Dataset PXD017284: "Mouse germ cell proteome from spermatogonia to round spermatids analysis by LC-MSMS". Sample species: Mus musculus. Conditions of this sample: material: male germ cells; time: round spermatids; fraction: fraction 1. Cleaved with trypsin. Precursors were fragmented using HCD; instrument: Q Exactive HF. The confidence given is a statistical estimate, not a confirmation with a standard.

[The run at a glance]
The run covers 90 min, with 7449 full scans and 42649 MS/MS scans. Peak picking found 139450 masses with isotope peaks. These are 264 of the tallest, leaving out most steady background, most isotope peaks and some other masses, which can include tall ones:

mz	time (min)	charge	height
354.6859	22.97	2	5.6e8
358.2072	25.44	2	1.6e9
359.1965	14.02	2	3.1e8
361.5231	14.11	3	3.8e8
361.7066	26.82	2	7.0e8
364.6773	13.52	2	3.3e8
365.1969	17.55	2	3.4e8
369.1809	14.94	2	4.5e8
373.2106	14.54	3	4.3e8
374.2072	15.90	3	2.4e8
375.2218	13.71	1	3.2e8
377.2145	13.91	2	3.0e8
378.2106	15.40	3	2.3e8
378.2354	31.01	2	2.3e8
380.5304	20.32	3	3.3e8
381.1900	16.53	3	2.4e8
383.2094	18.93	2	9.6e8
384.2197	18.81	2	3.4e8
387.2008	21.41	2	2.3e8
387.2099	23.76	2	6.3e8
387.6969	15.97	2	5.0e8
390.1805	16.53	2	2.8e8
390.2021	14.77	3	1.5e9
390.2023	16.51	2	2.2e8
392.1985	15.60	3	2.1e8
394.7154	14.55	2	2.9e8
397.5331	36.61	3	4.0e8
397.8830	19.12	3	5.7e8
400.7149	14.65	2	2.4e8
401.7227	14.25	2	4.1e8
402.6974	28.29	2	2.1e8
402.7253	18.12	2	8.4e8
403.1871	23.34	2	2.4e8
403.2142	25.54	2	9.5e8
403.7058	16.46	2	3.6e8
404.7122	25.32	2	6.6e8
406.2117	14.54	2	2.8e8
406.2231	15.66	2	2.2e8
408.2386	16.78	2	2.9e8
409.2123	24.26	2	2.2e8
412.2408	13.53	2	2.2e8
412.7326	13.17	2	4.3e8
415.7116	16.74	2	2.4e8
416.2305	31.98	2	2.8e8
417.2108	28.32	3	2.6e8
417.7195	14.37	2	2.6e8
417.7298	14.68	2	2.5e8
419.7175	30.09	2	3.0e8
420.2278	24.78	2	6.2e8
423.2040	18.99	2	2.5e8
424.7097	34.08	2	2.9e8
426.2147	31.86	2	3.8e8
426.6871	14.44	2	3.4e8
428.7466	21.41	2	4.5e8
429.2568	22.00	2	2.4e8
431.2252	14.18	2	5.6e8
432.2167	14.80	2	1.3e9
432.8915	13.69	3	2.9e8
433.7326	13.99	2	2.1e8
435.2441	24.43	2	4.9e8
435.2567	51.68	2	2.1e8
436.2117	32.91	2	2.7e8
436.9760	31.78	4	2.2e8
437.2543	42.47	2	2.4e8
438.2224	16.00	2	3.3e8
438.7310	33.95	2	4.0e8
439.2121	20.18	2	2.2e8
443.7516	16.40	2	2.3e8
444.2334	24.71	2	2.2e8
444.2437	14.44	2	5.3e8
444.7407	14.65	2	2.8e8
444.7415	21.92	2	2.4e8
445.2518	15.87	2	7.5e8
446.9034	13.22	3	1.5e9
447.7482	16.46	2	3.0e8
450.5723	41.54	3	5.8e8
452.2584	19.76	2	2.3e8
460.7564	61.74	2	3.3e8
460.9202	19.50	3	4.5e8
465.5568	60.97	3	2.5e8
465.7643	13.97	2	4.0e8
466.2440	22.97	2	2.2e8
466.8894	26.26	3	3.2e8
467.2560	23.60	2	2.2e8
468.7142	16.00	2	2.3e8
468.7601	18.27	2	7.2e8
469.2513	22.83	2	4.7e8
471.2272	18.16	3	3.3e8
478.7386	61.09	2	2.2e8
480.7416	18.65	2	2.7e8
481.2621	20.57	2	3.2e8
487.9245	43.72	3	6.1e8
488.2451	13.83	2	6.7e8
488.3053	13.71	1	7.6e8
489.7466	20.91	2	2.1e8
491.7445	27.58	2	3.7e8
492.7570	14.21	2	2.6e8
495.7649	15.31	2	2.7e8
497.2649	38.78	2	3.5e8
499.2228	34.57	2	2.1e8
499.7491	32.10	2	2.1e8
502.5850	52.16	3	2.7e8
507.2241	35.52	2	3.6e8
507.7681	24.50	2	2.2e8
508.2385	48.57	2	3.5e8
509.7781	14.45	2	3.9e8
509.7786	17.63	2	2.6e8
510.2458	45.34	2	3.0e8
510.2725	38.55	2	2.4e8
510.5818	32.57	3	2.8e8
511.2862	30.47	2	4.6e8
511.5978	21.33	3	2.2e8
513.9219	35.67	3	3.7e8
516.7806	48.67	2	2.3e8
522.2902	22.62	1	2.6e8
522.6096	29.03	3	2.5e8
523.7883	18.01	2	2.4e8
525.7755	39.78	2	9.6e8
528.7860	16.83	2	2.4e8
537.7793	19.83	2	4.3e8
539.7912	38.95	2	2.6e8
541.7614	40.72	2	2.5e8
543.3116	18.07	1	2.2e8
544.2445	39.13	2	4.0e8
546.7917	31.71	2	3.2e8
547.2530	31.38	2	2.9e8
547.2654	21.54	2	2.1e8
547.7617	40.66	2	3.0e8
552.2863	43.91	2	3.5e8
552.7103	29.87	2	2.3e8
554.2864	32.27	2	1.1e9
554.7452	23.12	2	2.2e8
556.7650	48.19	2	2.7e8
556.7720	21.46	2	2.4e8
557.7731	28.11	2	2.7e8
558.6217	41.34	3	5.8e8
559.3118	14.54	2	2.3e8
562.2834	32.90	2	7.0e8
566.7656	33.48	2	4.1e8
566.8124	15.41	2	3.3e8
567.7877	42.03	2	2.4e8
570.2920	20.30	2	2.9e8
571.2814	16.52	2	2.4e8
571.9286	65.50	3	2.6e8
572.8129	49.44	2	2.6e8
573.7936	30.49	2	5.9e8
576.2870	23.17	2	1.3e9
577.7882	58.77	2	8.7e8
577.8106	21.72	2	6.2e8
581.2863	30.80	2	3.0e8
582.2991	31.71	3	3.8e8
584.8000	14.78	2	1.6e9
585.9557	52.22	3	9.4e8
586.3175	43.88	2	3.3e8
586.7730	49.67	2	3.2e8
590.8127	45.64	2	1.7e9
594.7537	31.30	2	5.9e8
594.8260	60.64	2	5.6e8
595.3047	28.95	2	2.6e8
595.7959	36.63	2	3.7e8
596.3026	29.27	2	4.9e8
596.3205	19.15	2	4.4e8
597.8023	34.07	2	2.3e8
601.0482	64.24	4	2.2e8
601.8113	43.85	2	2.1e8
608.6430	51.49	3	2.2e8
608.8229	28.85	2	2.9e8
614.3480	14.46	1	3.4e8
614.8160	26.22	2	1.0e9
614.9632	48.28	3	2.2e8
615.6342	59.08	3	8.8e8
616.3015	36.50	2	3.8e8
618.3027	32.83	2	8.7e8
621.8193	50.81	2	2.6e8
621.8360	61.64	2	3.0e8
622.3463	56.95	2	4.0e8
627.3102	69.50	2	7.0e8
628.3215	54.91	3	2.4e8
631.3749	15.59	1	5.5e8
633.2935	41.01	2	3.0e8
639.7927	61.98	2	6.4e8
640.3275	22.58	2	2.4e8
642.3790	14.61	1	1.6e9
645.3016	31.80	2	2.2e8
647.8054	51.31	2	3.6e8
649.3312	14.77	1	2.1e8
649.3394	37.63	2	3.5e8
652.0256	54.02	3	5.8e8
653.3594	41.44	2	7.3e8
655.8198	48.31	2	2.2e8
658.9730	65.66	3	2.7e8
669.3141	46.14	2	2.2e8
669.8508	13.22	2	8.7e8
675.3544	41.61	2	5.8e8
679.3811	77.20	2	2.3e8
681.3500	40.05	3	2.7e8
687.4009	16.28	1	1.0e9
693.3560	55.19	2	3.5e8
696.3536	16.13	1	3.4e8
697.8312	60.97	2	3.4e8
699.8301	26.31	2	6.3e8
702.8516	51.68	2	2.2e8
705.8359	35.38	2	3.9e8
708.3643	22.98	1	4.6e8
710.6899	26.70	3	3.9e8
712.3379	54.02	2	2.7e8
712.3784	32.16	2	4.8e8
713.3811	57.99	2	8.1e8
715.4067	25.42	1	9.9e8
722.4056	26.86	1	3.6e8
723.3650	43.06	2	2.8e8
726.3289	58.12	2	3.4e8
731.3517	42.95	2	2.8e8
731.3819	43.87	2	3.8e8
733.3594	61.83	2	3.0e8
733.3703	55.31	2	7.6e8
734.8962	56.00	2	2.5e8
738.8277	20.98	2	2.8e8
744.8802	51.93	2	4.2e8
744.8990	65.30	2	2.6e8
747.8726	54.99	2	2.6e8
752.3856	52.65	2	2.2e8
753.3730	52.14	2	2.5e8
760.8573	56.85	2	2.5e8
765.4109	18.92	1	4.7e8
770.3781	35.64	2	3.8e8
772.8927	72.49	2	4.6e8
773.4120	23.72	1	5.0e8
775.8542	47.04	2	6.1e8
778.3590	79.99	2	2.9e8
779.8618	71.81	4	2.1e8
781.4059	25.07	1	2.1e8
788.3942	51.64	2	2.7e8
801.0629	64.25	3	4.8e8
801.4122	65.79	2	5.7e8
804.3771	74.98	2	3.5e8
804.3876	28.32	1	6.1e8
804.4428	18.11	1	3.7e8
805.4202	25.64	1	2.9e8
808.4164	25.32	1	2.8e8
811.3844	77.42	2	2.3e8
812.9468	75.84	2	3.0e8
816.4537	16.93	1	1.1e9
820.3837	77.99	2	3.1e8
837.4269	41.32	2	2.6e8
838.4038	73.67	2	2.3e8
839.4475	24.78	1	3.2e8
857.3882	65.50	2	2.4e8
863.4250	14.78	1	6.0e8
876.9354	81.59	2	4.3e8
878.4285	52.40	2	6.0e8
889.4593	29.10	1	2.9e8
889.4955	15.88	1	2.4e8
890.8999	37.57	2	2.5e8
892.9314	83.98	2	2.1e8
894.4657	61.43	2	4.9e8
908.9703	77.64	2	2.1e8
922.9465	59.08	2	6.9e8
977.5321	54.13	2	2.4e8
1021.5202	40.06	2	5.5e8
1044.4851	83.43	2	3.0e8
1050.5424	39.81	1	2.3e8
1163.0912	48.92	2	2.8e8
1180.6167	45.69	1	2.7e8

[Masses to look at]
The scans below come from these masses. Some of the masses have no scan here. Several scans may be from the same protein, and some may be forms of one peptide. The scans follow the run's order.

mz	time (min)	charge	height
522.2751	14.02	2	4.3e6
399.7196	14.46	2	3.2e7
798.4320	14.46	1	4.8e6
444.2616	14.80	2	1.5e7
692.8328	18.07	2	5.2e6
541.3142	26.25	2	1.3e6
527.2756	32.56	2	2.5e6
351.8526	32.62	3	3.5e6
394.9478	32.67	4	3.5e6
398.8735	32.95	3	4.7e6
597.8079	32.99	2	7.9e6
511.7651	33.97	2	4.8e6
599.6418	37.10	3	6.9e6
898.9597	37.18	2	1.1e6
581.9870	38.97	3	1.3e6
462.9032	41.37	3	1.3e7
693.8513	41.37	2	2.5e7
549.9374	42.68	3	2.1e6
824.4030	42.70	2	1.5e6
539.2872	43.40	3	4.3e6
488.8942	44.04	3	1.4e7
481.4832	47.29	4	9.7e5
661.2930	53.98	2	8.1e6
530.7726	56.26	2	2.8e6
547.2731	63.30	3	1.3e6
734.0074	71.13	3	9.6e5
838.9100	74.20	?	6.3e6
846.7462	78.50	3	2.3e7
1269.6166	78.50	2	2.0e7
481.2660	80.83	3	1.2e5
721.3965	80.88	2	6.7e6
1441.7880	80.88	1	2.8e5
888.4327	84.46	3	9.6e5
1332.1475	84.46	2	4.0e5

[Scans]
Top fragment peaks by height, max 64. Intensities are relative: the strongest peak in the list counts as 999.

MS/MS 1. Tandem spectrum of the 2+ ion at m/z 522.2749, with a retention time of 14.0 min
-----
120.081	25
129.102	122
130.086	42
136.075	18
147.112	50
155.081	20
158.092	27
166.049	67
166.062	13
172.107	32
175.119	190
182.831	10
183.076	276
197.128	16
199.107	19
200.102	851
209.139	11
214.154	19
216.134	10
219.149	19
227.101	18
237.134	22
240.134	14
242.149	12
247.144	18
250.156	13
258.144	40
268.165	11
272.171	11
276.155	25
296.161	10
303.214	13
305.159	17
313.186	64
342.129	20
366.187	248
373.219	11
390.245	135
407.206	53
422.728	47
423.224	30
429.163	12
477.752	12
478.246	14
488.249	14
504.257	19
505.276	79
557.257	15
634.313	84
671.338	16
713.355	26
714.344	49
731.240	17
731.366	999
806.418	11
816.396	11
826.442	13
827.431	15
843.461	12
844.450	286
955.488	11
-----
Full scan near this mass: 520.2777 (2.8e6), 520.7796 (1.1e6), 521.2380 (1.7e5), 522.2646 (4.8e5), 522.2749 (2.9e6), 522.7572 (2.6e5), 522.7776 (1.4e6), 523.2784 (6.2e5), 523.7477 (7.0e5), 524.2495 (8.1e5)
Call: AQLPEDSKR
How sure: very strong, 99%
Not ruled out: none
Identified fragments: 175.119 is y1 +R; 303.214 is y2 +K; 390.245 is y3 +S; 505.276 is y4 +D; 634.313 is y5 +E; 731.366 is y6 +P; 366.187 is y6++; 844.450 is y7 +L; 422.728 is y7++; 200.102 is b2 +AQ; 313.186 is b3 +L; 158.092 is y1-NH3; 373.219 is y3-NH3; 488.249 is y4-NH3; 713.355 is y6-H2O; 714.344 is y6-NH3; 826.442 is y7-H2O; 827.431 is y7-NH3; 955.488 is y8-NH3; 477.752 is y8-H2O++; 478.246 is y8-NH3++; 183.076 is b2-NH3; 296.161 is b3-NH3; 172.107 is a2; 199.107 is internal PE-CO; 214.154 is internal QL-CO; 216.134 is internal SK; 227.101 is internal PE; 242.149 is internal QL; 342.129 is internal PED; 429.163 is internal PEDS; 557.257 is internal PEDSK

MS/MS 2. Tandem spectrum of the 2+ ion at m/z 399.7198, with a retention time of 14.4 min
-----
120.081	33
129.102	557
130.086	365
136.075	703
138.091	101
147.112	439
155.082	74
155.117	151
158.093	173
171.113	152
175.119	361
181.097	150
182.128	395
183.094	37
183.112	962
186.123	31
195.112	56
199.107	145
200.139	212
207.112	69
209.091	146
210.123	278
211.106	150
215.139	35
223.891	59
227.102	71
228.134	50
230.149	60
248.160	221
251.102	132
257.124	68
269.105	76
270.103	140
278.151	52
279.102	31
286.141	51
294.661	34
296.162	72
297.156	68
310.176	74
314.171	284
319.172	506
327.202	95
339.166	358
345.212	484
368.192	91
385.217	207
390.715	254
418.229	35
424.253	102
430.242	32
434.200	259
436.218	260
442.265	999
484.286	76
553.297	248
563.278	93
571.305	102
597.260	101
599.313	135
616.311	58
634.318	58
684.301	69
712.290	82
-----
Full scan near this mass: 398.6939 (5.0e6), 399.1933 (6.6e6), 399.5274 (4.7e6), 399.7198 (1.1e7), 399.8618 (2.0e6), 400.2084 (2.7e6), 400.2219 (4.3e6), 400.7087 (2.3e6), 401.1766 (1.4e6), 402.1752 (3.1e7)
Call: QVEPPTK
How sure: very strong, 99%
Not ruled out: none
Identified fragments: 147.112 is y1 +K; 248.160 is y2 +T; 345.212 is y3 +P; 442.265 is y4 +P; 571.305 is y5 +E; 228.134 is b2 +QV; 129.102 is y1-H2O; 130.086 is y1-NH3; 230.149 is y2-H2O; 327.202 is y3-H2O; 424.253 is y4-H2O; 553.297 is y5-H2O; 210.123 is b2-H2O; 211.106 is b2-NH3; 339.166 is b3-H2O; 436.218 is b4-H2O; 634.318 is b6-H2O; 200.139 is a2; 390.715 is precursor-H2O++; 278.151 is internal PPT-H2O; 296.162 is internal PPT

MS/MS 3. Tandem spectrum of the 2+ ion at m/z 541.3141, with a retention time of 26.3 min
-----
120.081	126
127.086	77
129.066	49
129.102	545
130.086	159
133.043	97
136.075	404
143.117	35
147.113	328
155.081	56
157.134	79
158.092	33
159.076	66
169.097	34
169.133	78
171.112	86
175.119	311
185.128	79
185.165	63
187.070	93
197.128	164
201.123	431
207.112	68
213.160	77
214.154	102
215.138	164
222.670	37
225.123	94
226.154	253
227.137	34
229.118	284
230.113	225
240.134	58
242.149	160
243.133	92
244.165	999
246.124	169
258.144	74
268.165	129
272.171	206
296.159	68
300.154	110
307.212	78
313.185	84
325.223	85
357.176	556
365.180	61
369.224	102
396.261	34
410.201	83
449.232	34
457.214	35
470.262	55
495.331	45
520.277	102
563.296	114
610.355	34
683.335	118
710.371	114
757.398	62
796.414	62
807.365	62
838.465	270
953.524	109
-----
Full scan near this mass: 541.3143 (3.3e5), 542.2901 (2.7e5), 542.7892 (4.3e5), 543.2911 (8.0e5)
Call: KPVAVDLDPK
How sure: very strong, 99%
Not ruled out: none
Identified fragments: 147.113 is y1 +K; 244.165 is y2 +P; 953.524 is y9; 226.154 is b2 +KP; 325.223 is b3 +V; 396.261 is b4 +A; 495.331 is b5 +V; 610.355 is b6 +D; 838.465 is b8 +LD; 129.102 is y1-H2O; 130.086 is y1-NH3; 227.137 is y2-NH3; 307.212 is b3-H2O; 268.165 is internal PVA

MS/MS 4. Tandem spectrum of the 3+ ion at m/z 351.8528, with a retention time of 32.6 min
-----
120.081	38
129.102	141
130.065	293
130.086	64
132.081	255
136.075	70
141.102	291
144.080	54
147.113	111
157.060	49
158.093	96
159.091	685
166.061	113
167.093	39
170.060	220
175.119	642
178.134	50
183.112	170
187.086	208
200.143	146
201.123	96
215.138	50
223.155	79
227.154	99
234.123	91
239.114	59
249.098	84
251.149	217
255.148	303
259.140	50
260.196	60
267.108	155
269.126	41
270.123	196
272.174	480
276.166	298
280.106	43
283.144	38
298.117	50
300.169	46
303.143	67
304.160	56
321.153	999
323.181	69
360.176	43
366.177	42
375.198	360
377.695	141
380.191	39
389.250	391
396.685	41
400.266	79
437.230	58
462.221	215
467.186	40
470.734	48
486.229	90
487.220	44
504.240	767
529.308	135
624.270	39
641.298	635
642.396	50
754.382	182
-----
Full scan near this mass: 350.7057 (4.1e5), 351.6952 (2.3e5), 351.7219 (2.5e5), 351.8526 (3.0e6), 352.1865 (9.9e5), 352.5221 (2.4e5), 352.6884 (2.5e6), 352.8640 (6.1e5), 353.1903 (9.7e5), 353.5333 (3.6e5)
Call: LWLHEAER
How sure: very strong, 99%
Not ruled out: none
Identified fragments: 175.119 is y1 +R; 304.160 is y2 +E; 375.198 is y3 +A; 504.240 is y4 +E; 641.298 is y5 +H; 321.153 is y5++; 754.382 is y6 +L; 377.695 is y6++; 470.734 is y7++ +W; 300.169 is b2 +LW; 158.093 is y1-NH3; 486.229 is y4-H2O; 624.270 is y5-NH3; 462.221 is y7-NH3++; 272.174 is a2; 223.155 is internal LH-CO; 239.114 is internal HE-CO; 249.098 is internal HE-H2O; 251.149 is internal LH; 267.108 is internal HE; 380.191 is internal LHE; 437.230 is internal WLH; 467.186 is internal HEAE; 159.091 is immonium W

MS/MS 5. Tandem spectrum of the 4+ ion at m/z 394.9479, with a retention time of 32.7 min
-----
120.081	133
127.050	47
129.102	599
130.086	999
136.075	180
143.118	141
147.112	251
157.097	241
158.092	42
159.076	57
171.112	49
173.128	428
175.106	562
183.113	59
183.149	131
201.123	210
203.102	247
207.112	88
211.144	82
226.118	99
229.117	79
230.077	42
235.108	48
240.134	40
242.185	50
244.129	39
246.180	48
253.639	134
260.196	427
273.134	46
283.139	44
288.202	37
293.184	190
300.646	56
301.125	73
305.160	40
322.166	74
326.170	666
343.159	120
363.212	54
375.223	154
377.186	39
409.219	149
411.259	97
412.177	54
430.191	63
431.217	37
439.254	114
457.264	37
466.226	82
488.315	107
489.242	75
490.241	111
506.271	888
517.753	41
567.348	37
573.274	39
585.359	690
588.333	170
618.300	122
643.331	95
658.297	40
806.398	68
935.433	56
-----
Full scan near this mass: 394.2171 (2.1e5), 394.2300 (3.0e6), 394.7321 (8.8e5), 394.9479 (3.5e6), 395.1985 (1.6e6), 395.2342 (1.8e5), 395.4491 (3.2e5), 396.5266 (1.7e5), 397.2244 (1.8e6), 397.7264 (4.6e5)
Call: IGDKEVEYHPSFR
How sure: very strong, 99%
Not ruled out: none
Identified fragments: 409.219 is y3 +SFR; 506.271 is y4 +P; 253.639 is y4++; 643.331 is y5 +H; 322.166 is y5++; 806.398 is y6 +Y; 935.433 is y7 +E; 517.753 is y8++ +V; 431.217 is y10+++ +KE; 171.112 is b2 +IG; 158.092 is y1-NH3; 305.160 is y2-NH3; 489.242 is y4-NH3; 573.274 is y9-H2O++; 143.118 is a2; 430.191 is internal GDKE; 120.081 is immonium F; 136.075 is immonium Y

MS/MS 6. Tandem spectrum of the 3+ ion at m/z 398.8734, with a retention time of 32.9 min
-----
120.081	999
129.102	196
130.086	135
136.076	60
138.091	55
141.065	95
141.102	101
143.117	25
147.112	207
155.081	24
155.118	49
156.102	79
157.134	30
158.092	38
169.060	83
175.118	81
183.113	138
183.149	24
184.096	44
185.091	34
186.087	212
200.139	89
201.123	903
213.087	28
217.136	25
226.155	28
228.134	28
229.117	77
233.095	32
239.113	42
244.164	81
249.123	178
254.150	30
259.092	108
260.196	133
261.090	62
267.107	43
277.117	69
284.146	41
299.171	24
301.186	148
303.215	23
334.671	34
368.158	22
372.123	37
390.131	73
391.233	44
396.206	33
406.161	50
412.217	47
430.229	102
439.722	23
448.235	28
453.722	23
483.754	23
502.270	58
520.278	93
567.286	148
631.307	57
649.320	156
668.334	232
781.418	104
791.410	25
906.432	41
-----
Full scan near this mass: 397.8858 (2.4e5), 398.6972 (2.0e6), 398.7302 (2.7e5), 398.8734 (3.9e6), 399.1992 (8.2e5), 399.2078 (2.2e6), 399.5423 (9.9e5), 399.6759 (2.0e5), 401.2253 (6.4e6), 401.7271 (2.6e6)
Call: DLANLTHEGPK
How sure: very strong, 99%
Not ruled out: none
Identified fragments: 147.112 is y1 +K; 244.164 is y2 +P; 301.186 is y3 +G; 430.229 is y4 +E; 567.286 is y5 +H; 284.146 is y5++; 668.334 is y6 +T; 334.671 is y6++; 781.418 is y7 +L; 448.235 is y8++ +N; 483.754 is y9++ +A; 229.117 is b2 +DL; 129.102 is y1-H2O; 130.086 is y1-NH3; 226.155 is y2-H2O; 412.217 is y4-H2O; 439.722 is y8-NH3++; 201.123 is a2; 299.171 is internal LAN; 368.158 is internal THE

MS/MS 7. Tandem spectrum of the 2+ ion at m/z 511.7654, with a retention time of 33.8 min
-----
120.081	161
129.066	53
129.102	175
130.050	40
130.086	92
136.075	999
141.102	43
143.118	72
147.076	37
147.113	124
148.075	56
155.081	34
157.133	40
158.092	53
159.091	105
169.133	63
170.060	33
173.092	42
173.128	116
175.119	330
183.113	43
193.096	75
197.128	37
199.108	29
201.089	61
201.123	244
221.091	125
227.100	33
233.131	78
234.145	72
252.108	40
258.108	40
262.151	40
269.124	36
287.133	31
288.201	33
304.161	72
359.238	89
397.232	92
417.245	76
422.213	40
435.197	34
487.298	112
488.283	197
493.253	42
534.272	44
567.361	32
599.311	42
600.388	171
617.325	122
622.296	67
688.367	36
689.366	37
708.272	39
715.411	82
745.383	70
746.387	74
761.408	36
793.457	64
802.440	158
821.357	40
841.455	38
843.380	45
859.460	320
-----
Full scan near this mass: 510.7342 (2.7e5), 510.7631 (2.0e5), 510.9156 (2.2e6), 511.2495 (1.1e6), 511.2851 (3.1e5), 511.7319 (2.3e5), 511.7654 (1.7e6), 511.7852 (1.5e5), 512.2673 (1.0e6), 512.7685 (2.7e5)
Call: YGSDLQAIR
How sure: very strong, 99%
Not ruled out: none
Identified fragments: 175.119 is y1 +R; 288.201 is y2 +I; 359.238 is y3 +A; 487.298 is y4 +Q; 600.388 is y5 +L; 715.411 is y6 +D; 802.440 is y7 +S; 859.460 is y8 +G; 221.091 is b2 +YG; 158.092 is y1-NH3; 841.455 is y8-H2O; 193.096 is a2; 136.075 is immonium Y

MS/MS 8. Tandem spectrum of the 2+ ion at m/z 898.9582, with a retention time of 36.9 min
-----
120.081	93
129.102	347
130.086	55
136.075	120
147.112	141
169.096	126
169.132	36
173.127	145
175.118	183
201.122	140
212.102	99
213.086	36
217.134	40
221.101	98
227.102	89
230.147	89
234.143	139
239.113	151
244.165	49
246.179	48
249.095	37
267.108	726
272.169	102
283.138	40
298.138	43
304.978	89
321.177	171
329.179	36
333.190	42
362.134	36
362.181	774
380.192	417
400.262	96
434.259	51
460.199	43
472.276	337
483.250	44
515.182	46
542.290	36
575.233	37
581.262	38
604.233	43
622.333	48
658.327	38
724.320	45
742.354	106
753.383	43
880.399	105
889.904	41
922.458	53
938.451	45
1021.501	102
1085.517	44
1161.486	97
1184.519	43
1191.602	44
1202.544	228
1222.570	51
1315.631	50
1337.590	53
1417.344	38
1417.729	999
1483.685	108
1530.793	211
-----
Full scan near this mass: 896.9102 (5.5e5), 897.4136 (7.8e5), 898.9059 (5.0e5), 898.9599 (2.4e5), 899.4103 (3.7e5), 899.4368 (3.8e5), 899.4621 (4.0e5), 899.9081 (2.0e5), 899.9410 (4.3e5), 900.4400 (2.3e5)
Call: HEIPEAVVTYEEKPR
How sure: strong, 90%
Not ruled out: none
Identified fragments: 175.118 is y1 +R; 272.169 is y2 +P; 400.262 is y3 +K; 922.458 is y7; 1417.729 is y12; 1530.793 is y13 +I; 267.108 is b2 +HE; 380.192 is b3 +I; 249.095 is b2-H2O; 362.181 is b3-H2O; 239.113 is a2; 173.127 is internal VT-CO; 201.122 is internal VT; 227.102 is internal PE; 298.138 is internal PEA; 136.075 is immonium Y

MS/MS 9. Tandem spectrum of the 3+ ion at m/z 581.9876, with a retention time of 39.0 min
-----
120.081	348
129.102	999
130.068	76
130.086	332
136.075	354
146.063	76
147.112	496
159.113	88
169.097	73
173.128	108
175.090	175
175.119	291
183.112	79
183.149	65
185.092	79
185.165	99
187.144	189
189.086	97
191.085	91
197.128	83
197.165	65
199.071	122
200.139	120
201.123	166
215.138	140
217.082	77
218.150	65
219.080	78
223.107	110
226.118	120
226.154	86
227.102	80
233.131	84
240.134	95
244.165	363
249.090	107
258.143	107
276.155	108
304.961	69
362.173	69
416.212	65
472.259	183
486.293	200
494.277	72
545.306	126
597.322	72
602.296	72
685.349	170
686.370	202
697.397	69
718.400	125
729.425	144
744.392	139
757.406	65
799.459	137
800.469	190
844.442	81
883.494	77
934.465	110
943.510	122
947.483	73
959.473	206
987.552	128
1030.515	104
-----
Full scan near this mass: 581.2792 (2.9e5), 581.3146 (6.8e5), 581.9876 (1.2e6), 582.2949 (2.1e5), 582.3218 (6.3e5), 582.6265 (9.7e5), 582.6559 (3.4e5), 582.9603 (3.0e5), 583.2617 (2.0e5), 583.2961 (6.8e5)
Call: KLVESEAPEKEIFPK
How sure: strong, 90%
Not ruled out: none
Identified fragments: 147.112 is y1 +K; 244.165 is y2 +P; 987.552 is y8; 494.277 is y8++; 686.370 is b6; 757.406 is b7 +A; 129.102 is y1-H2O; 130.086 is y1-NH3; 226.154 is y2-H2O; 597.322 is internal PEKEI; 744.392 is internal PEKEIF; 120.081 is immonium F

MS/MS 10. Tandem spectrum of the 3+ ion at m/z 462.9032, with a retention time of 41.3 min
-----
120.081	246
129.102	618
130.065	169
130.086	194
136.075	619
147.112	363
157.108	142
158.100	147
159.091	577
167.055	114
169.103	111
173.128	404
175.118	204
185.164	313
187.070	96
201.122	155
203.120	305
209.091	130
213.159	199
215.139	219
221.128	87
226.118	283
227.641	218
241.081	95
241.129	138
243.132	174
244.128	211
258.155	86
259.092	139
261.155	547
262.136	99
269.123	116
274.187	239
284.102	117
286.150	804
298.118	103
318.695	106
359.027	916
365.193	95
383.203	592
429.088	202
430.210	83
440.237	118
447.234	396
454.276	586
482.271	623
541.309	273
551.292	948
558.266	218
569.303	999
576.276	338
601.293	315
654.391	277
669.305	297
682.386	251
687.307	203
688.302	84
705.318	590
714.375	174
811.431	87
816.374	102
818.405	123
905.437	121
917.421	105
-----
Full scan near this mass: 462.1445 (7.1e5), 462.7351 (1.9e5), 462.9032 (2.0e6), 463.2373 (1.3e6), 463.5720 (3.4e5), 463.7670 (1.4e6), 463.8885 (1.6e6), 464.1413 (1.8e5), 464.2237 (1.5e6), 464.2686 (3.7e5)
Call: REPVSLEEWNK
How sure: very strong, 99%
Not ruled out: none
Identified fragments: 147.112 is y1 +K; 261.155 is y2 +N; 447.234 is y3 +W; 576.276 is y4 +E; 705.318 is y5 +E; 818.405 is y6 +L; 905.437 is y7 +S; 286.150 is b2 +RE; 383.203 is b3 +P; 482.271 is b4 +V; 569.303 is b5 +S; 682.386 is b6 +L; 811.431 is b7 +E; 129.102 is y1-H2O; 130.086 is y1-NH3; 244.128 is y2-NH3; 430.210 is y3-NH3; 558.266 is y4-H2O; 687.307 is y5-H2O; 269.123 is b2-NH3; 365.193 is b3-H2O; 258.155 is a2; 454.276 is a4; 541.309 is a5; 654.391 is a6; 173.128 is internal SL-CO; 201.122 is internal SL; 215.139 is internal LE-CO; 241.081 is internal EE-H2O; 243.132 is internal LE; 259.092 is internal EE; 159.091 is immonium W

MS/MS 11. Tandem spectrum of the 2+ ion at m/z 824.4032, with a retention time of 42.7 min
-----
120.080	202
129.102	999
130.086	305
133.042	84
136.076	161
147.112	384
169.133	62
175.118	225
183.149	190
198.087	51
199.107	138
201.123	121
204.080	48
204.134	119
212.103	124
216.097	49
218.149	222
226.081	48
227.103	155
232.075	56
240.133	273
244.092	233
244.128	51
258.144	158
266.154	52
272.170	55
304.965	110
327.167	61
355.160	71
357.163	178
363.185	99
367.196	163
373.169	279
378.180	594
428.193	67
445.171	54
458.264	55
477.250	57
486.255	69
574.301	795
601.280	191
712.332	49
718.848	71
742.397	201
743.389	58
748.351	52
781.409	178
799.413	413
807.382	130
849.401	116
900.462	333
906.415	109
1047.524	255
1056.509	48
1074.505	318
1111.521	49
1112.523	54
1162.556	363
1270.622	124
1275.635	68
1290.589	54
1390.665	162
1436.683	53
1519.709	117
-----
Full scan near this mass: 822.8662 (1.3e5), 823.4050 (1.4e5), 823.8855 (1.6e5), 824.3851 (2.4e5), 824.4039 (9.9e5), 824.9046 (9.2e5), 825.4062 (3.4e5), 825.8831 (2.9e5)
Call: KEDIDFTGPAPVC[Carbamidomethyl]AK
How sure: very strong, 99%
Not ruled out: none
Identified fragments: 147.112 is y1 +K; 218.149 is y2 +A; 378.180 is y3 +C[Carbamidomethyl]; 477.250 is y4 +V; 574.301 is y5 +P; 742.397 is y7 +PA; 799.413 is y8 +G; 900.462 is y9 +T; 1047.524 is y10 +F; 1162.556 is y11 +D; 1275.635 is y12 +I; 1390.665 is y13 +D; 1519.709 is y14 +E; 258.144 is b2 +KE; 373.169 is b3 +D; 486.255 is b4 +I; 601.280 is b5 +D; 748.351 is b6 +F; 849.401 is b7 +T; 906.415 is b8 +G; 1074.505 is b10 +PA; 1270.622 is b12 +PV; 129.102 is y1-H2O; 130.086 is y1-NH3; 201.123 is y2-NH3; 363.185 is y7-NH3++; 240.133 is b2-H2O; 355.160 is b3-H2O; 1056.509 is b10-H2O; 204.080 is internal C[Carbamidomethyl]A-CO; 232.075 is internal C[Carbamidomethyl]A; 327.167 is internal TGPA; 428.193 is internal APVC[Carbamidomethyl]; 120.080 is immonium F; 133.042 is immonium C(cam)

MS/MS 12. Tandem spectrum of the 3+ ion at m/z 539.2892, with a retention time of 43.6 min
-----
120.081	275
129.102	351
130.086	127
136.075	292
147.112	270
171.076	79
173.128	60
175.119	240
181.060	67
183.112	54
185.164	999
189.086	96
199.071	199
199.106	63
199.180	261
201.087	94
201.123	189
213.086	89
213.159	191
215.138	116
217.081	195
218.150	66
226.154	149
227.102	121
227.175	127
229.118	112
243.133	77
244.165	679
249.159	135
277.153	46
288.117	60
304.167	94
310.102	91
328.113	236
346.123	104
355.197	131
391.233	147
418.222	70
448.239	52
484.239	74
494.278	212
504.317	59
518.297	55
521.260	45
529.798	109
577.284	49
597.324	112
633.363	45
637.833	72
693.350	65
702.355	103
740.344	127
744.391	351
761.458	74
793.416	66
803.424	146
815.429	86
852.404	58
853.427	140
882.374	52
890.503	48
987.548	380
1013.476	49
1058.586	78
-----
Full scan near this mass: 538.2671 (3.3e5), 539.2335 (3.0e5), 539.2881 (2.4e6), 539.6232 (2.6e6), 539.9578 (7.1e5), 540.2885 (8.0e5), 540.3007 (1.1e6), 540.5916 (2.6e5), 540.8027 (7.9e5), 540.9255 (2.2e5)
Against scan 9, the neutral mass is about 128.10 Da lighter. Shared peaks include that scan's y1, y2, y8 and y8++.
Call: LVESEAPEKEIFPK
How sure: very strong, 99%
Not ruled out: none
Identified fragments: 147.112 is y1 +K; 244.165 is y2 +P; 391.233 is y3 +F; 504.317 is y4 +I; 633.363 is y5 +E; 761.458 is y6 +K; 890.503 is y7 +E; 987.548 is y8 +P; 494.278 is y8++; 1058.586 is y9 +A; 529.798 is y9++; 637.833 is y11++ +SE; 702.355 is y12++ +E; 213.159 is b2 +LV; 129.102 is y1-H2O; 130.086 is y1-NH3; 226.154 is y2-H2O; 693.350 is y12-H2O++; 185.164 is a2; 189.086 is internal ES-CO; 199.071 is internal ES-H2O; 199.106 is internal PE-CO; 201.087 is internal EA; 201.123 is internal VE-CO; 215.138 is internal EI-CO; 217.081 is internal ES; 227.102 is internal PE; 229.118 is internal VE; 243.133 is internal EI; 288.117 is internal SEA; 328.113 is internal ESE-H2O; 346.123 is internal ESE; 355.197 is internal PEK; 484.239 is internal PEKE; 518.297 is internal KEIF; 597.324 is internal PEKEI; 744.391 is internal PEKEIF; 120.081 is immonium F

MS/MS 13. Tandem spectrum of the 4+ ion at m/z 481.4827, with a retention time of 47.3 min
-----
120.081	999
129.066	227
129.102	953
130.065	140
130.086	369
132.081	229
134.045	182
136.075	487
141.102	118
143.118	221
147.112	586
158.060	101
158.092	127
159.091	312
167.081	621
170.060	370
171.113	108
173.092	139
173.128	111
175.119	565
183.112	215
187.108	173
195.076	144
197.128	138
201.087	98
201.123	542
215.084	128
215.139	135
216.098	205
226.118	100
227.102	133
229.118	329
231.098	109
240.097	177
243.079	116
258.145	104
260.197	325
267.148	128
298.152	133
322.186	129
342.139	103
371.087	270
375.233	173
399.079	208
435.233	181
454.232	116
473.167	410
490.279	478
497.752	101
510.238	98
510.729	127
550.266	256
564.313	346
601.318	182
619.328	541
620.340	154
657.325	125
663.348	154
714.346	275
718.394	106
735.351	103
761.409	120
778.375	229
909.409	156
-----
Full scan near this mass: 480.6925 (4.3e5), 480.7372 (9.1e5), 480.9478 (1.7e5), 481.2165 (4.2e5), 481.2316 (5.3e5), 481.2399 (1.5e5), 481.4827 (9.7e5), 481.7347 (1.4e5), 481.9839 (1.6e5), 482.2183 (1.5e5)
Call: WKDINVEQMDIDC[Carbamidomethyl]KK at M+1
How sure: very strong, 99%
Not ruled out: none
Identified fragments: 147.112 is y1 +K; 435.233 is y3 +C[Carbamidomethyl]K; 550.266 is y4 +D; 663.348 is y5 +I; 778.375 is y6 +D; 909.409 is y7 +M; 158.092 is b2++ +WK; 657.325 is b5 +DIN; 129.102 is y1-H2O; 130.086 is y1-NH3; 510.238 is y8-H2O++; 510.729 is y8-NH3++; 298.152 is b2-NH3; 735.351 is b12-H2O++; 159.091 is immonium W

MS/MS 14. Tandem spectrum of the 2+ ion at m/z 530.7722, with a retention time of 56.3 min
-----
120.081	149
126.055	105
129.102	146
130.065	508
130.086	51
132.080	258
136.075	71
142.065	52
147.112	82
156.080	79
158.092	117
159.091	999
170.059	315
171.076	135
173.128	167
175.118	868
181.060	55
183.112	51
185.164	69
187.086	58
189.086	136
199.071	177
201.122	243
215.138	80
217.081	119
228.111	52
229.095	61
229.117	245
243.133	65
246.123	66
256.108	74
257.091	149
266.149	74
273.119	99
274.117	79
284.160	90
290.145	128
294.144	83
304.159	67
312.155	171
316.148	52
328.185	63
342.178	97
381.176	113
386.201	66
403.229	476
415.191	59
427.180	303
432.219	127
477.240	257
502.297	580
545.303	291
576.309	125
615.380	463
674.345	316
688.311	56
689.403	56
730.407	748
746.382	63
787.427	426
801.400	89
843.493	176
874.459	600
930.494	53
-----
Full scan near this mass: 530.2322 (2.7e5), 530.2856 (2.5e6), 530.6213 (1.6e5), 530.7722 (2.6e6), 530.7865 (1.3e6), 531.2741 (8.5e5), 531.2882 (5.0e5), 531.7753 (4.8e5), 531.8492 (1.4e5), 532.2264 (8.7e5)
Call: WSLELQER
How sure: very strong, 99%
Not ruled out: none
Identified fragments: 175.118 is y1 +R; 304.159 is y2 +E; 432.219 is y3 +Q; 545.303 is y4 +L; 674.345 is y5 +E; 787.427 is y6 +L; 874.459 is y7 +S; 274.117 is b2 +WS; 158.092 is y1-NH3; 415.191 is y3-NH3; 256.108 is b2-H2O; 246.123 is a2; 159.091 is immonium W
Probably co-isolated: ESIDLVLDR, 2+, precursor 530.29. Ions: 217.081 is b2; 290.145 is y2; 403.229 is y3; 502.297 is y4; 615.380 is y5; 730.407 is y6; 843.493 is y7

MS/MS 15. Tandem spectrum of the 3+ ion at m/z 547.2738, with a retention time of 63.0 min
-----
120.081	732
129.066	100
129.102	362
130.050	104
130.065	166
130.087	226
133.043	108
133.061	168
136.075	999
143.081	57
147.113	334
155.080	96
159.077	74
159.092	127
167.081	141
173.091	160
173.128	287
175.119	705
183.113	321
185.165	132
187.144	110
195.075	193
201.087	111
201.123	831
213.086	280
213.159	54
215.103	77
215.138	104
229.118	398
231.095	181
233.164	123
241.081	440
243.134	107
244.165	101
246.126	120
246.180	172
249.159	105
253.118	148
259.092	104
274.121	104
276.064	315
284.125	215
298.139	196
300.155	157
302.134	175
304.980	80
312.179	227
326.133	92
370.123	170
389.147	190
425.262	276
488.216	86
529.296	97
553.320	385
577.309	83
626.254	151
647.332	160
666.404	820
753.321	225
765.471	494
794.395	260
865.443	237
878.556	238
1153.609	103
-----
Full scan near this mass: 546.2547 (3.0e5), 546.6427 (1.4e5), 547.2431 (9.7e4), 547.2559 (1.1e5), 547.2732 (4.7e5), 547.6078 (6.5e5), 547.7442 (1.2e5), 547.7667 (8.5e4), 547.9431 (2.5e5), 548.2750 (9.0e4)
Call: EEEVDC[Carbamidomethyl]LVLQLHR
How sure: very strong, 99%
Not ruled out: none
Identified fragments: 175.119 is y1 +R; 312.179 is y2 +H; 425.262 is y3 +L; 553.320 is y4 +Q; 666.404 is y5 +L; 765.471 is y6 +V; 878.556 is y7 +L; 1153.609 is y9 +DC[Carbamidomethyl]; 577.309 is y9++; 259.092 is b2 +EE; 241.081 is b2-H2O; 370.123 is b3-H2O; 231.095 is a2; 389.147 is internal DC[Carbamidomethyl]L; 488.216 is internal VDC[Carbamidomethyl]L; 133.043 is immonium C(cam)

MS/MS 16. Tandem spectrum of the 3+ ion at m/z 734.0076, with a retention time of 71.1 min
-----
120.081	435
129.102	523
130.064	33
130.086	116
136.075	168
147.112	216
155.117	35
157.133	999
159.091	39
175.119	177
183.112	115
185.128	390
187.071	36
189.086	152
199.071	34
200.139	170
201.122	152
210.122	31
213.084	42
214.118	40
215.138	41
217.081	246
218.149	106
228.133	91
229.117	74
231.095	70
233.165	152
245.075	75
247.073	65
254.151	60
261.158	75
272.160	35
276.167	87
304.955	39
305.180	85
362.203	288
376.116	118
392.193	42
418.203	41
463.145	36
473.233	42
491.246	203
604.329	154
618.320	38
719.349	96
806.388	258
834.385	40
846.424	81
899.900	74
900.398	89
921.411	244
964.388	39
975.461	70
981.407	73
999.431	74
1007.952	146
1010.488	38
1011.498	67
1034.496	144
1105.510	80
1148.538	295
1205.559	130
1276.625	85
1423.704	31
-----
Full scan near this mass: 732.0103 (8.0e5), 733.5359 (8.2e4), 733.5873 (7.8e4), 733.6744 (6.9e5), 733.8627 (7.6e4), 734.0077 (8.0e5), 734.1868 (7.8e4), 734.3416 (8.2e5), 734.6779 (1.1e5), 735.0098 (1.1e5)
Call: ALSEMDEFKNLDSDIEGSAK at M+1
How sure: very strong, 99%
Not ruled out: none
Identified fragments: 147.112 is y1 +K; 218.149 is y2 +A; 305.180 is y3 +S; 362.203 is y4 +G; 491.246 is y5 +E; 604.329 is y6 +I; 719.349 is y7 +D; 806.388 is y8 +S; 921.411 is y9 +D; 1034.496 is y10 +L; 1148.538 is y11 +N; 1276.625 is y12 +K; 1423.704 is y13 +F; 834.385 is y15++ +DE; 899.900 is y16++ +M; 1007.952 is y18++ +SE; 185.128 is b2 +AL; 272.160 is b3 +S; 129.102 is y1-H2O; 130.086 is y1-NH3; 200.139 is y2-H2O; 201.122 is y2-NH3; 473.233 is y5-H2O; 999.431 is y18-NH3++; 254.151 is b3-H2O; 157.133 is a2; 187.071 is internal EG; 189.086 is internal SE-CO; 199.071 is internal SE-H2O; 217.081 is internal SE; 228.133 is internal NL; 229.117 is internal LD; 245.075 is internal DE; 247.073 is internal MD; 276.167 is internal FK; 376.116 is internal EMD; 463.145 is internal SEMD; 120.081 is immonium F; 900.398 is y16++ isotope

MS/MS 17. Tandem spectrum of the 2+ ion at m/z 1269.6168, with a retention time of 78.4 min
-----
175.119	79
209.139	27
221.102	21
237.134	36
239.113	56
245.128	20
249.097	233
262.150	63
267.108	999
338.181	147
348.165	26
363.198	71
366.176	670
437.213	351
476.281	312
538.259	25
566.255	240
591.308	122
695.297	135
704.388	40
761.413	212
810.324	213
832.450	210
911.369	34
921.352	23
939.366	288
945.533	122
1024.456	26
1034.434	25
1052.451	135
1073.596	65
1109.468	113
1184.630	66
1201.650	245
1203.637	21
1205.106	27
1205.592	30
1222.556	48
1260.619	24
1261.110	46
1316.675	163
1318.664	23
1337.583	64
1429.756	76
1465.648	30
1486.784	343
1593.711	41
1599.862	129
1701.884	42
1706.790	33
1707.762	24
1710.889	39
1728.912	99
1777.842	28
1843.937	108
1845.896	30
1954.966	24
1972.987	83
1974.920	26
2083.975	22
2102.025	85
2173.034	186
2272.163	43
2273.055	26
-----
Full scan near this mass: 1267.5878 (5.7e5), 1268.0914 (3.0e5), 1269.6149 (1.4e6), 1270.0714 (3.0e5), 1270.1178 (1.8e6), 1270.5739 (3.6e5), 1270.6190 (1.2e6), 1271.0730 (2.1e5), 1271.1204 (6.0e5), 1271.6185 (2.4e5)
Call: [Acetyl]-SHVAEEDELGLDQQLAGLDLTSR
How sure: very strong, 99%
Not ruled out: none
Identified fragments: 175.119 is y1 +R; 262.150 is y2 +S; 363.198 is y3 +T; 476.281 is y4 +L; 591.308 is y5 +D; 704.388 is y6 +L; 761.413 is y7 +G; 832.450 is y8 +A; 945.533 is y9 +L; 1073.596 is y10 +Q; 1201.650 is y11 +Q; 1316.675 is y12 +D; 1429.756 is y13 +L; 1486.784 is y14 +G; 1599.862 is y15 +L; 1728.912 is y16 +E; 1843.937 is y17 +D; 1972.987 is y18 +E; 2102.025 is y19 +E; 1205.106 is y22++ +HVA; 267.108 is b2 +[Acetyl]-SH; 366.176 is b3 +V; 437.213 is b4 +A; 566.255 is b5 +E; 695.297 is b6 +E; 810.324 is b7 +D; 939.366 is b8 +E; 1052.451 is b9 +L; 1109.468 is b10 +G; 1222.556 is b11 +L; 1337.583 is b12 +D; 1465.648 is b13 +Q; 1593.711 is b14 +Q; 1706.790 is b15 +L; 1184.630 is y11-NH3; 1710.889 is y16-H2O; 1954.966 is y18-H2O; 249.097 is b2-H2O; 348.165 is b3-H2O; 921.352 is b8-H2O; 1034.434 is b9-H2O; 239.113 is a2; 338.181 is a3; 538.259 is a5; 911.369 is a8; 1024.456 is a9; 1260.619 is precursor-H2O++; 1261.110 is precursor-NH3++; 209.139 is internal HV-CO; 237.134 is internal HV

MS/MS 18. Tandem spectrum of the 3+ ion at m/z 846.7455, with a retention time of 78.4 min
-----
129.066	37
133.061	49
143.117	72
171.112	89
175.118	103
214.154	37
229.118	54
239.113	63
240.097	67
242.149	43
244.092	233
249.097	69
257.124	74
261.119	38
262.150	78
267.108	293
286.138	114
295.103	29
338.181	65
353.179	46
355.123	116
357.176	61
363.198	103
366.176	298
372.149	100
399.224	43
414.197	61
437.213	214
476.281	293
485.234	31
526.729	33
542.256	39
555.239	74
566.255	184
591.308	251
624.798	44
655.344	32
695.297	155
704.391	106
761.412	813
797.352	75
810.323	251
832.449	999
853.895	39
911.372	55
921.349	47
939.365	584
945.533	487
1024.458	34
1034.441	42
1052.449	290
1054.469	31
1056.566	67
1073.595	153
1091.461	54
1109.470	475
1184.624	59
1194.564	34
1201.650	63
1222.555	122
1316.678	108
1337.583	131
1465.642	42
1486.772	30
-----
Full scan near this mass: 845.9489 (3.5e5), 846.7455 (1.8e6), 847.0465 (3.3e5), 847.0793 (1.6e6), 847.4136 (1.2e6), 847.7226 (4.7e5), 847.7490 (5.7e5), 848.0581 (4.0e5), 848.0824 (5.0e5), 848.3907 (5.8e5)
Same neutral mass as scan 17, at another charge and at about the same time. The peaks in common include scan 17's y6, y7, y8, y9, y10, y11, y12 and y14.
Call: [Acetyl]-SHVAEEDELGLDQQLAGLDLTSR
How sure: very strong, 99%
Not ruled out: none
Identified fragments: 175.118 is y1 +R; 262.150 is y2 +S; 363.198 is y3 +T; 476.281 is y4 +L; 591.308 is y5 +D; 704.391 is y6 +L; 761.412 is y7 +G; 832.449 is y8 +A; 945.533 is y9 +L; 1073.595 is y10 +Q; 1201.650 is y11 +Q; 1316.678 is y12 +D; 1486.772 is y14 +GL; 267.108 is b2 +[Acetyl]-SH; 366.176 is b3 +V; 437.213 is b4 +A; 566.255 is b5 +E; 695.297 is b6 +E; 810.323 is b7 +D; 939.365 is b8 +E; 1052.449 is b9 +L; 526.729 is b9++; 1109.470 is b10 +G; 555.239 is b10++; 1222.555 is b11 +L; 1337.583 is b12 +D; 1465.642 is b13 +Q; 797.352 is b14++ +Q; 853.895 is b15++ +L; 1056.566 is y10-NH3; 1184.624 is y11-NH3; 249.097 is b2-H2O; 921.349 is b8-H2O; 1034.441 is b9-H2O; 1091.461 is b10-H2O; 239.113 is a2; 338.181 is a3; 911.372 is a8; 1024.458 is a9; 1194.564 is a11; 129.066 is internal AG; 143.117 is internal VA-CO; 171.112 is internal VA; 214.154 is internal QL-CO; 229.118 is internal LD; 242.149 is internal QL; 244.092 is internal DQ; 257.124 is internal QQ; 286.138 is internal GLD; 357.176 is internal LDQ; 372.149 is internal DQQ; 399.224 is internal LGLD; 414.197 is internal GLDQ; 485.234 is internal LDQQ

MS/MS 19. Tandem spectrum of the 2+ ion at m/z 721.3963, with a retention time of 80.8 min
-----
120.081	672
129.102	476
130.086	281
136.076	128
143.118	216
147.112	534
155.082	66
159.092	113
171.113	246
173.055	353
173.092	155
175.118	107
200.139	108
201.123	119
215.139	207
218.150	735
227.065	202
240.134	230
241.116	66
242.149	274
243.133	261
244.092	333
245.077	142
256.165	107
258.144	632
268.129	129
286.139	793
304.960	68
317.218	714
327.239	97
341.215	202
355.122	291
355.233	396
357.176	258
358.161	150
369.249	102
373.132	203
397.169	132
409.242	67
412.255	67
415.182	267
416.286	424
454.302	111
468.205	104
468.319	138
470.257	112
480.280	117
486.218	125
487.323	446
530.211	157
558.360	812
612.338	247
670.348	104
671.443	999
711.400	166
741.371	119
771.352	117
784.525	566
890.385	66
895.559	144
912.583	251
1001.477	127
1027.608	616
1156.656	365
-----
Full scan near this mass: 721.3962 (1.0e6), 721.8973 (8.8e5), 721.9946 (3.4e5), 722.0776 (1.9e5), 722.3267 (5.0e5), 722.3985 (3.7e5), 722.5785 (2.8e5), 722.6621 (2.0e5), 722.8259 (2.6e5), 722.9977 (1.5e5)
Call: DGLEDQLLAAVVAK
How sure: very strong, 99%
Not ruled out: none
Identified fragments: 147.112 is y1 +K; 218.150 is y2 +A; 317.218 is y3 +V; 416.286 is y4 +V; 487.323 is y5 +A; 558.360 is y6 +A; 671.443 is y7 +L; 784.525 is y8 +L; 912.583 is y9 +Q; 1027.608 is y10 +D; 1156.656 is y11 +E; 173.055 is b2 +DG; 286.139 is b3 +L; 415.182 is b4 +E; 530.211 is b5 +D; 771.352 is b7 +QL; 129.102 is y1-H2O; 130.086 is y1-NH3; 200.139 is y2-H2O; 201.123 is y2-NH3; 895.559 is y9-NH3; 268.129 is b3-H2O; 397.169 is b4-H2O; 258.144 is a3; 143.118 is internal GL-CO; 171.113 is internal GL; 215.139 is internal LE-CO; 227.065 is internal ED-H2O; 242.149 is internal QL; 243.133 is internal LE; 244.092 is internal DQ; 245.077 is internal ED; 256.165 is internal LAA; 341.215 is internal AAVV; 355.122 is internal EDQ-H2O; 355.233 is internal QLL; 357.176 is internal DQL; 358.161 is internal LED; 369.249 is internal LLAA; 373.132 is internal EDQ; 470.257 is internal DQLL; 486.218 is internal LEDQ

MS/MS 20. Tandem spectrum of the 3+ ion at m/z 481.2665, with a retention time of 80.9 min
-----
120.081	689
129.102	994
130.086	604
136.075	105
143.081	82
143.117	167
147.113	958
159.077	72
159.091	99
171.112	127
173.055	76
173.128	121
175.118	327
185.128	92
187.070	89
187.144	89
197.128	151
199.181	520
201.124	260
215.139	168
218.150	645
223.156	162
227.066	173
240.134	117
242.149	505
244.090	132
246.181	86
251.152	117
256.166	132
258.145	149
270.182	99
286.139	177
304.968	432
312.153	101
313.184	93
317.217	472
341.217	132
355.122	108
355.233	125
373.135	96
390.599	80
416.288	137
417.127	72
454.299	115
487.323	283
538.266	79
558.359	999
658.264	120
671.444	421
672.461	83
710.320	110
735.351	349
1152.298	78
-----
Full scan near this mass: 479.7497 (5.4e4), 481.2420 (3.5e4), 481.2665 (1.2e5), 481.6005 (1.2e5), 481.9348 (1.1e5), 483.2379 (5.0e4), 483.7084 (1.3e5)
Same neutral mass as scan 19, at another charge and at about the same time. Shared peaks include that scan's b3, y1, y2, y3, y4, y5, y6 and y7.
Call: DGLEDQLLAAVVAK
How sure: very strong, 99%
Not ruled out: none
Identified fragments: 147.113 is y1 +K; 218.150 is y2 +A; 317.217 is y3 +V; 416.288 is y4 +V; 487.323 is y5 +A; 558.359 is y6 +A; 671.444 is y7 +L; 173.055 is b2 +DG; 286.139 is b3 +L; 658.264 is b6 +EDQ; 129.102 is y1-H2O; 130.086 is y1-NH3; 201.124 is y2-NH3; 258.145 is a3; 143.081 is internal AA; 143.117 is internal GL-CO; 171.112 is internal GL; 185.128 is internal LA; 242.149 is internal QL; 244.090 is internal DQ; 256.166 is internal LAA; 270.182 is internal AVV; 341.217 is internal AAVV; 355.122 is internal EDQ-H2O; 355.233 is internal QLL; 373.135 is internal EDQ

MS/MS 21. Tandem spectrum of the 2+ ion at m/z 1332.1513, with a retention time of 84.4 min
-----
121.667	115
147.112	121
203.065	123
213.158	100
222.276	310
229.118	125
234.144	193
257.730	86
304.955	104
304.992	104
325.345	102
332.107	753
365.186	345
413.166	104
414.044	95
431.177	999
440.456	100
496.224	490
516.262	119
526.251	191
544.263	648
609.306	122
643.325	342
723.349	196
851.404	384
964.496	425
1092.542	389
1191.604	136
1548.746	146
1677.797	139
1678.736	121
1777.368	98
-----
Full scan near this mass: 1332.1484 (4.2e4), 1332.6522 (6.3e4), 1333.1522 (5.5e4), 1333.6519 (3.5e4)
Call: SDEVLVETLEDNQVQLQNLMMSK
How sure: strong, 90%
Not ruled out: none
Identified fragments: 147.112 is y1 +K; 234.144 is y2 +S; 365.186 is y3 +M; 496.224 is y4 +M; 609.306 is y5 +L; 723.349 is y6 +N; 851.404 is y7 +Q; 964.496 is y8 +L; 1092.542 is y9 +Q; 1191.604 is y10 +V; 1548.746 is y13 +DNQ; 1677.797 is y14 +E; 203.065 is b2 +SD; 332.107 is b3 +E; 431.177 is b4 +V; 544.263 is b5 +L; 643.325 is b6 +V; 413.166 is b4-H2O; 526.251 is b5-H2O; 516.262 is a5; 213.158 is internal VL; 229.118 is internal EV

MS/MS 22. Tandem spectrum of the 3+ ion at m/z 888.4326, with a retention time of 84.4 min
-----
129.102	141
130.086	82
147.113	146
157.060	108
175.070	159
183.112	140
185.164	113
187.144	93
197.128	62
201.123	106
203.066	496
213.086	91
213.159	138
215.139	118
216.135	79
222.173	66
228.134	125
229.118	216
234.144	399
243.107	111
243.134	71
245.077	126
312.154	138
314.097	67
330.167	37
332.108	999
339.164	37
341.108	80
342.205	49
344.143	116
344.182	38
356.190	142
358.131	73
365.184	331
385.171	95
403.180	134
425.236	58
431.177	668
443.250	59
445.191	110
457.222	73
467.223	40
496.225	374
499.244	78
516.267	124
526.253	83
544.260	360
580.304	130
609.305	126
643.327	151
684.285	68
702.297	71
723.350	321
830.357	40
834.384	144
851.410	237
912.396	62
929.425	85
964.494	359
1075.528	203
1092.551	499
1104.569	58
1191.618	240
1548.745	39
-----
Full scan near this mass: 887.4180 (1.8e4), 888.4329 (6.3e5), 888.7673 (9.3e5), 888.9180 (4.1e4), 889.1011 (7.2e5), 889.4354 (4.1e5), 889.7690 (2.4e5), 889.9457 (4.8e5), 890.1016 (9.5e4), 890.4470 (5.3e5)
Same neutral mass as scan 21, in a different charge state and at about the same time. Shared peaks include scan 21's y4, y5, y6, y7, y8, y9, y10 and y13.
Call: SDEVLVETLEDNQVQLQNLMMSK
How sure: very strong, 99%
Not ruled out: none
Identified fragments: 147.113 is y1 +K; 234.144 is y2 +S; 365.184 is y3 +M; 496.225 is y4 +M; 609.305 is y5 +L; 723.350 is y6 +N; 851.410 is y7 +Q; 964.494 is y8 +L; 1092.551 is y9 +Q; 1191.618 is y10 +V; 1548.745 is y13 +DNQ; 203.066 is b2 +SD; 332.108 is b3 +E; 431.177 is b4 +V; 544.260 is b5 +L; 643.327 is b6 +V; 129.102 is y1-H2O; 130.086 is y1-NH3; 216.135 is y2-H2O; 834.384 is y7-NH3; 1075.528 is y9-NH3; 314.097 is b3-H2O; 526.253 is b5-H2O; 175.070 is a2; 403.180 is a4; 516.267 is a5; 185.164 is internal VL-CO; 187.144 is internal TL-CO; 197.128 is internal TL-H2O; 201.123 is internal EV-CO; 213.159 is internal VL; 215.139 is internal TL; 228.134 is internal QV; 229.118 is internal EV; 243.107 is internal NQ; 243.134 is internal LE; 245.077 is internal DE; 312.154 is internal VET-H2O; 330.167 is internal VET; 344.143 is internal DEV; 344.182 is internal ETL; 356.190 is internal QVQ; 443.250 is internal LVET

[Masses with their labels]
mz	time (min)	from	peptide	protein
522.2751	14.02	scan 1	AQLPEDSKR	Dnah17
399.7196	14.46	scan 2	QVEPPTK	Eef1d
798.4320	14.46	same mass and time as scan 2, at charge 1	QVEPPTK	Eef1d
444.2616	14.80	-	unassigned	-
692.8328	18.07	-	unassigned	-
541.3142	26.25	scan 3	KPVAVDLDPK	Dnah17
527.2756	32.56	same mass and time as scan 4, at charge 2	LWLHEAER	Dnah17
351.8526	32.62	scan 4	LWLHEAER	Dnah17
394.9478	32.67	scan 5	IGDKEVEYHPSFR	Dnah17
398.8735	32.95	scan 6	DLANLTHEGPK	Dnah17
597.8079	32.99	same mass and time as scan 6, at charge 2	DLANLTHEGPK	Dnah17
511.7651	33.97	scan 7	YGSDLQAIR	Dnah17
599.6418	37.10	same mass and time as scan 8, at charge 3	HEIPEAVVTYEEKPR	Dnah17
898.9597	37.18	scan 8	HEIPEAVVTYEEKPR	Dnah17
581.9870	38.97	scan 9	KLVESEAPEKEIFPK	Dnah17
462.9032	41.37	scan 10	REPVSLEEWNK	Tbc1d15
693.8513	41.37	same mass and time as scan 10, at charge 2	REPVSLEEWNK	Tbc1d15
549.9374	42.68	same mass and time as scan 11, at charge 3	KEDIDFTGPAPVC[Carbamidomethyl]AK	Lars2
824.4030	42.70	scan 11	KEDIDFTGPAPVC[Carbamidomethyl]AK	Lars2
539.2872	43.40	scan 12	LVESEAPEKEIFPK	Dnah17
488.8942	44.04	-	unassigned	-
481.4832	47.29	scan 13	WKDINVEQMDIDC[Carbamidomethyl]KK at M+1	Dnah17
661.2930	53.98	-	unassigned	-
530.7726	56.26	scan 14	WSLELQER	Dnah17
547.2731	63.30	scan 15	EEEVDC[Carbamidomethyl]LVLQLHR	Mif4gd
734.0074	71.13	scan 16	ALSEMDEFKNLDSDIEGSAK at M+1	Dnah17
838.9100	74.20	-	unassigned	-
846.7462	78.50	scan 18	[Acetyl]-SHVAEEDELGLDQQLAGLDLTSR	D1Pas1
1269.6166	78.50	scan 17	[Acetyl]-SHVAEEDELGLDQQLAGLDLTSR	D1Pas1
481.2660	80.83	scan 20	DGLEDQLLAAVVAK	Dnah17
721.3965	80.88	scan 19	DGLEDQLLAAVVAK	Dnah17
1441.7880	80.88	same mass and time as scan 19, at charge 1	DGLEDQLLAAVVAK	Dnah17
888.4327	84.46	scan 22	SDEVLVETLEDNQVQLQNLMMSK	Dnah17
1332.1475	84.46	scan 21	SDEVLVETLEDNQVQLQNLMMSK	Dnah17

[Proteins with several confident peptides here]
- Scans 1, 3, 4, 5, 6, 7, 8, 9, 12, 13, 14, 16, 19, 20, 21 and 22: 14 peptides of Dynein axonemal heavy chain 17 (Dnah17, Q69Z23). These scans cover residues 588-595, 1294-1308, 1434-1456, 1504-1512, 1663-1677, 2135-2144, 2173-2183, 2667-2674, 3440-3448, 3498-3510, 3540-3553, 3763-3782 and 3786-3800 of its 4481 residues.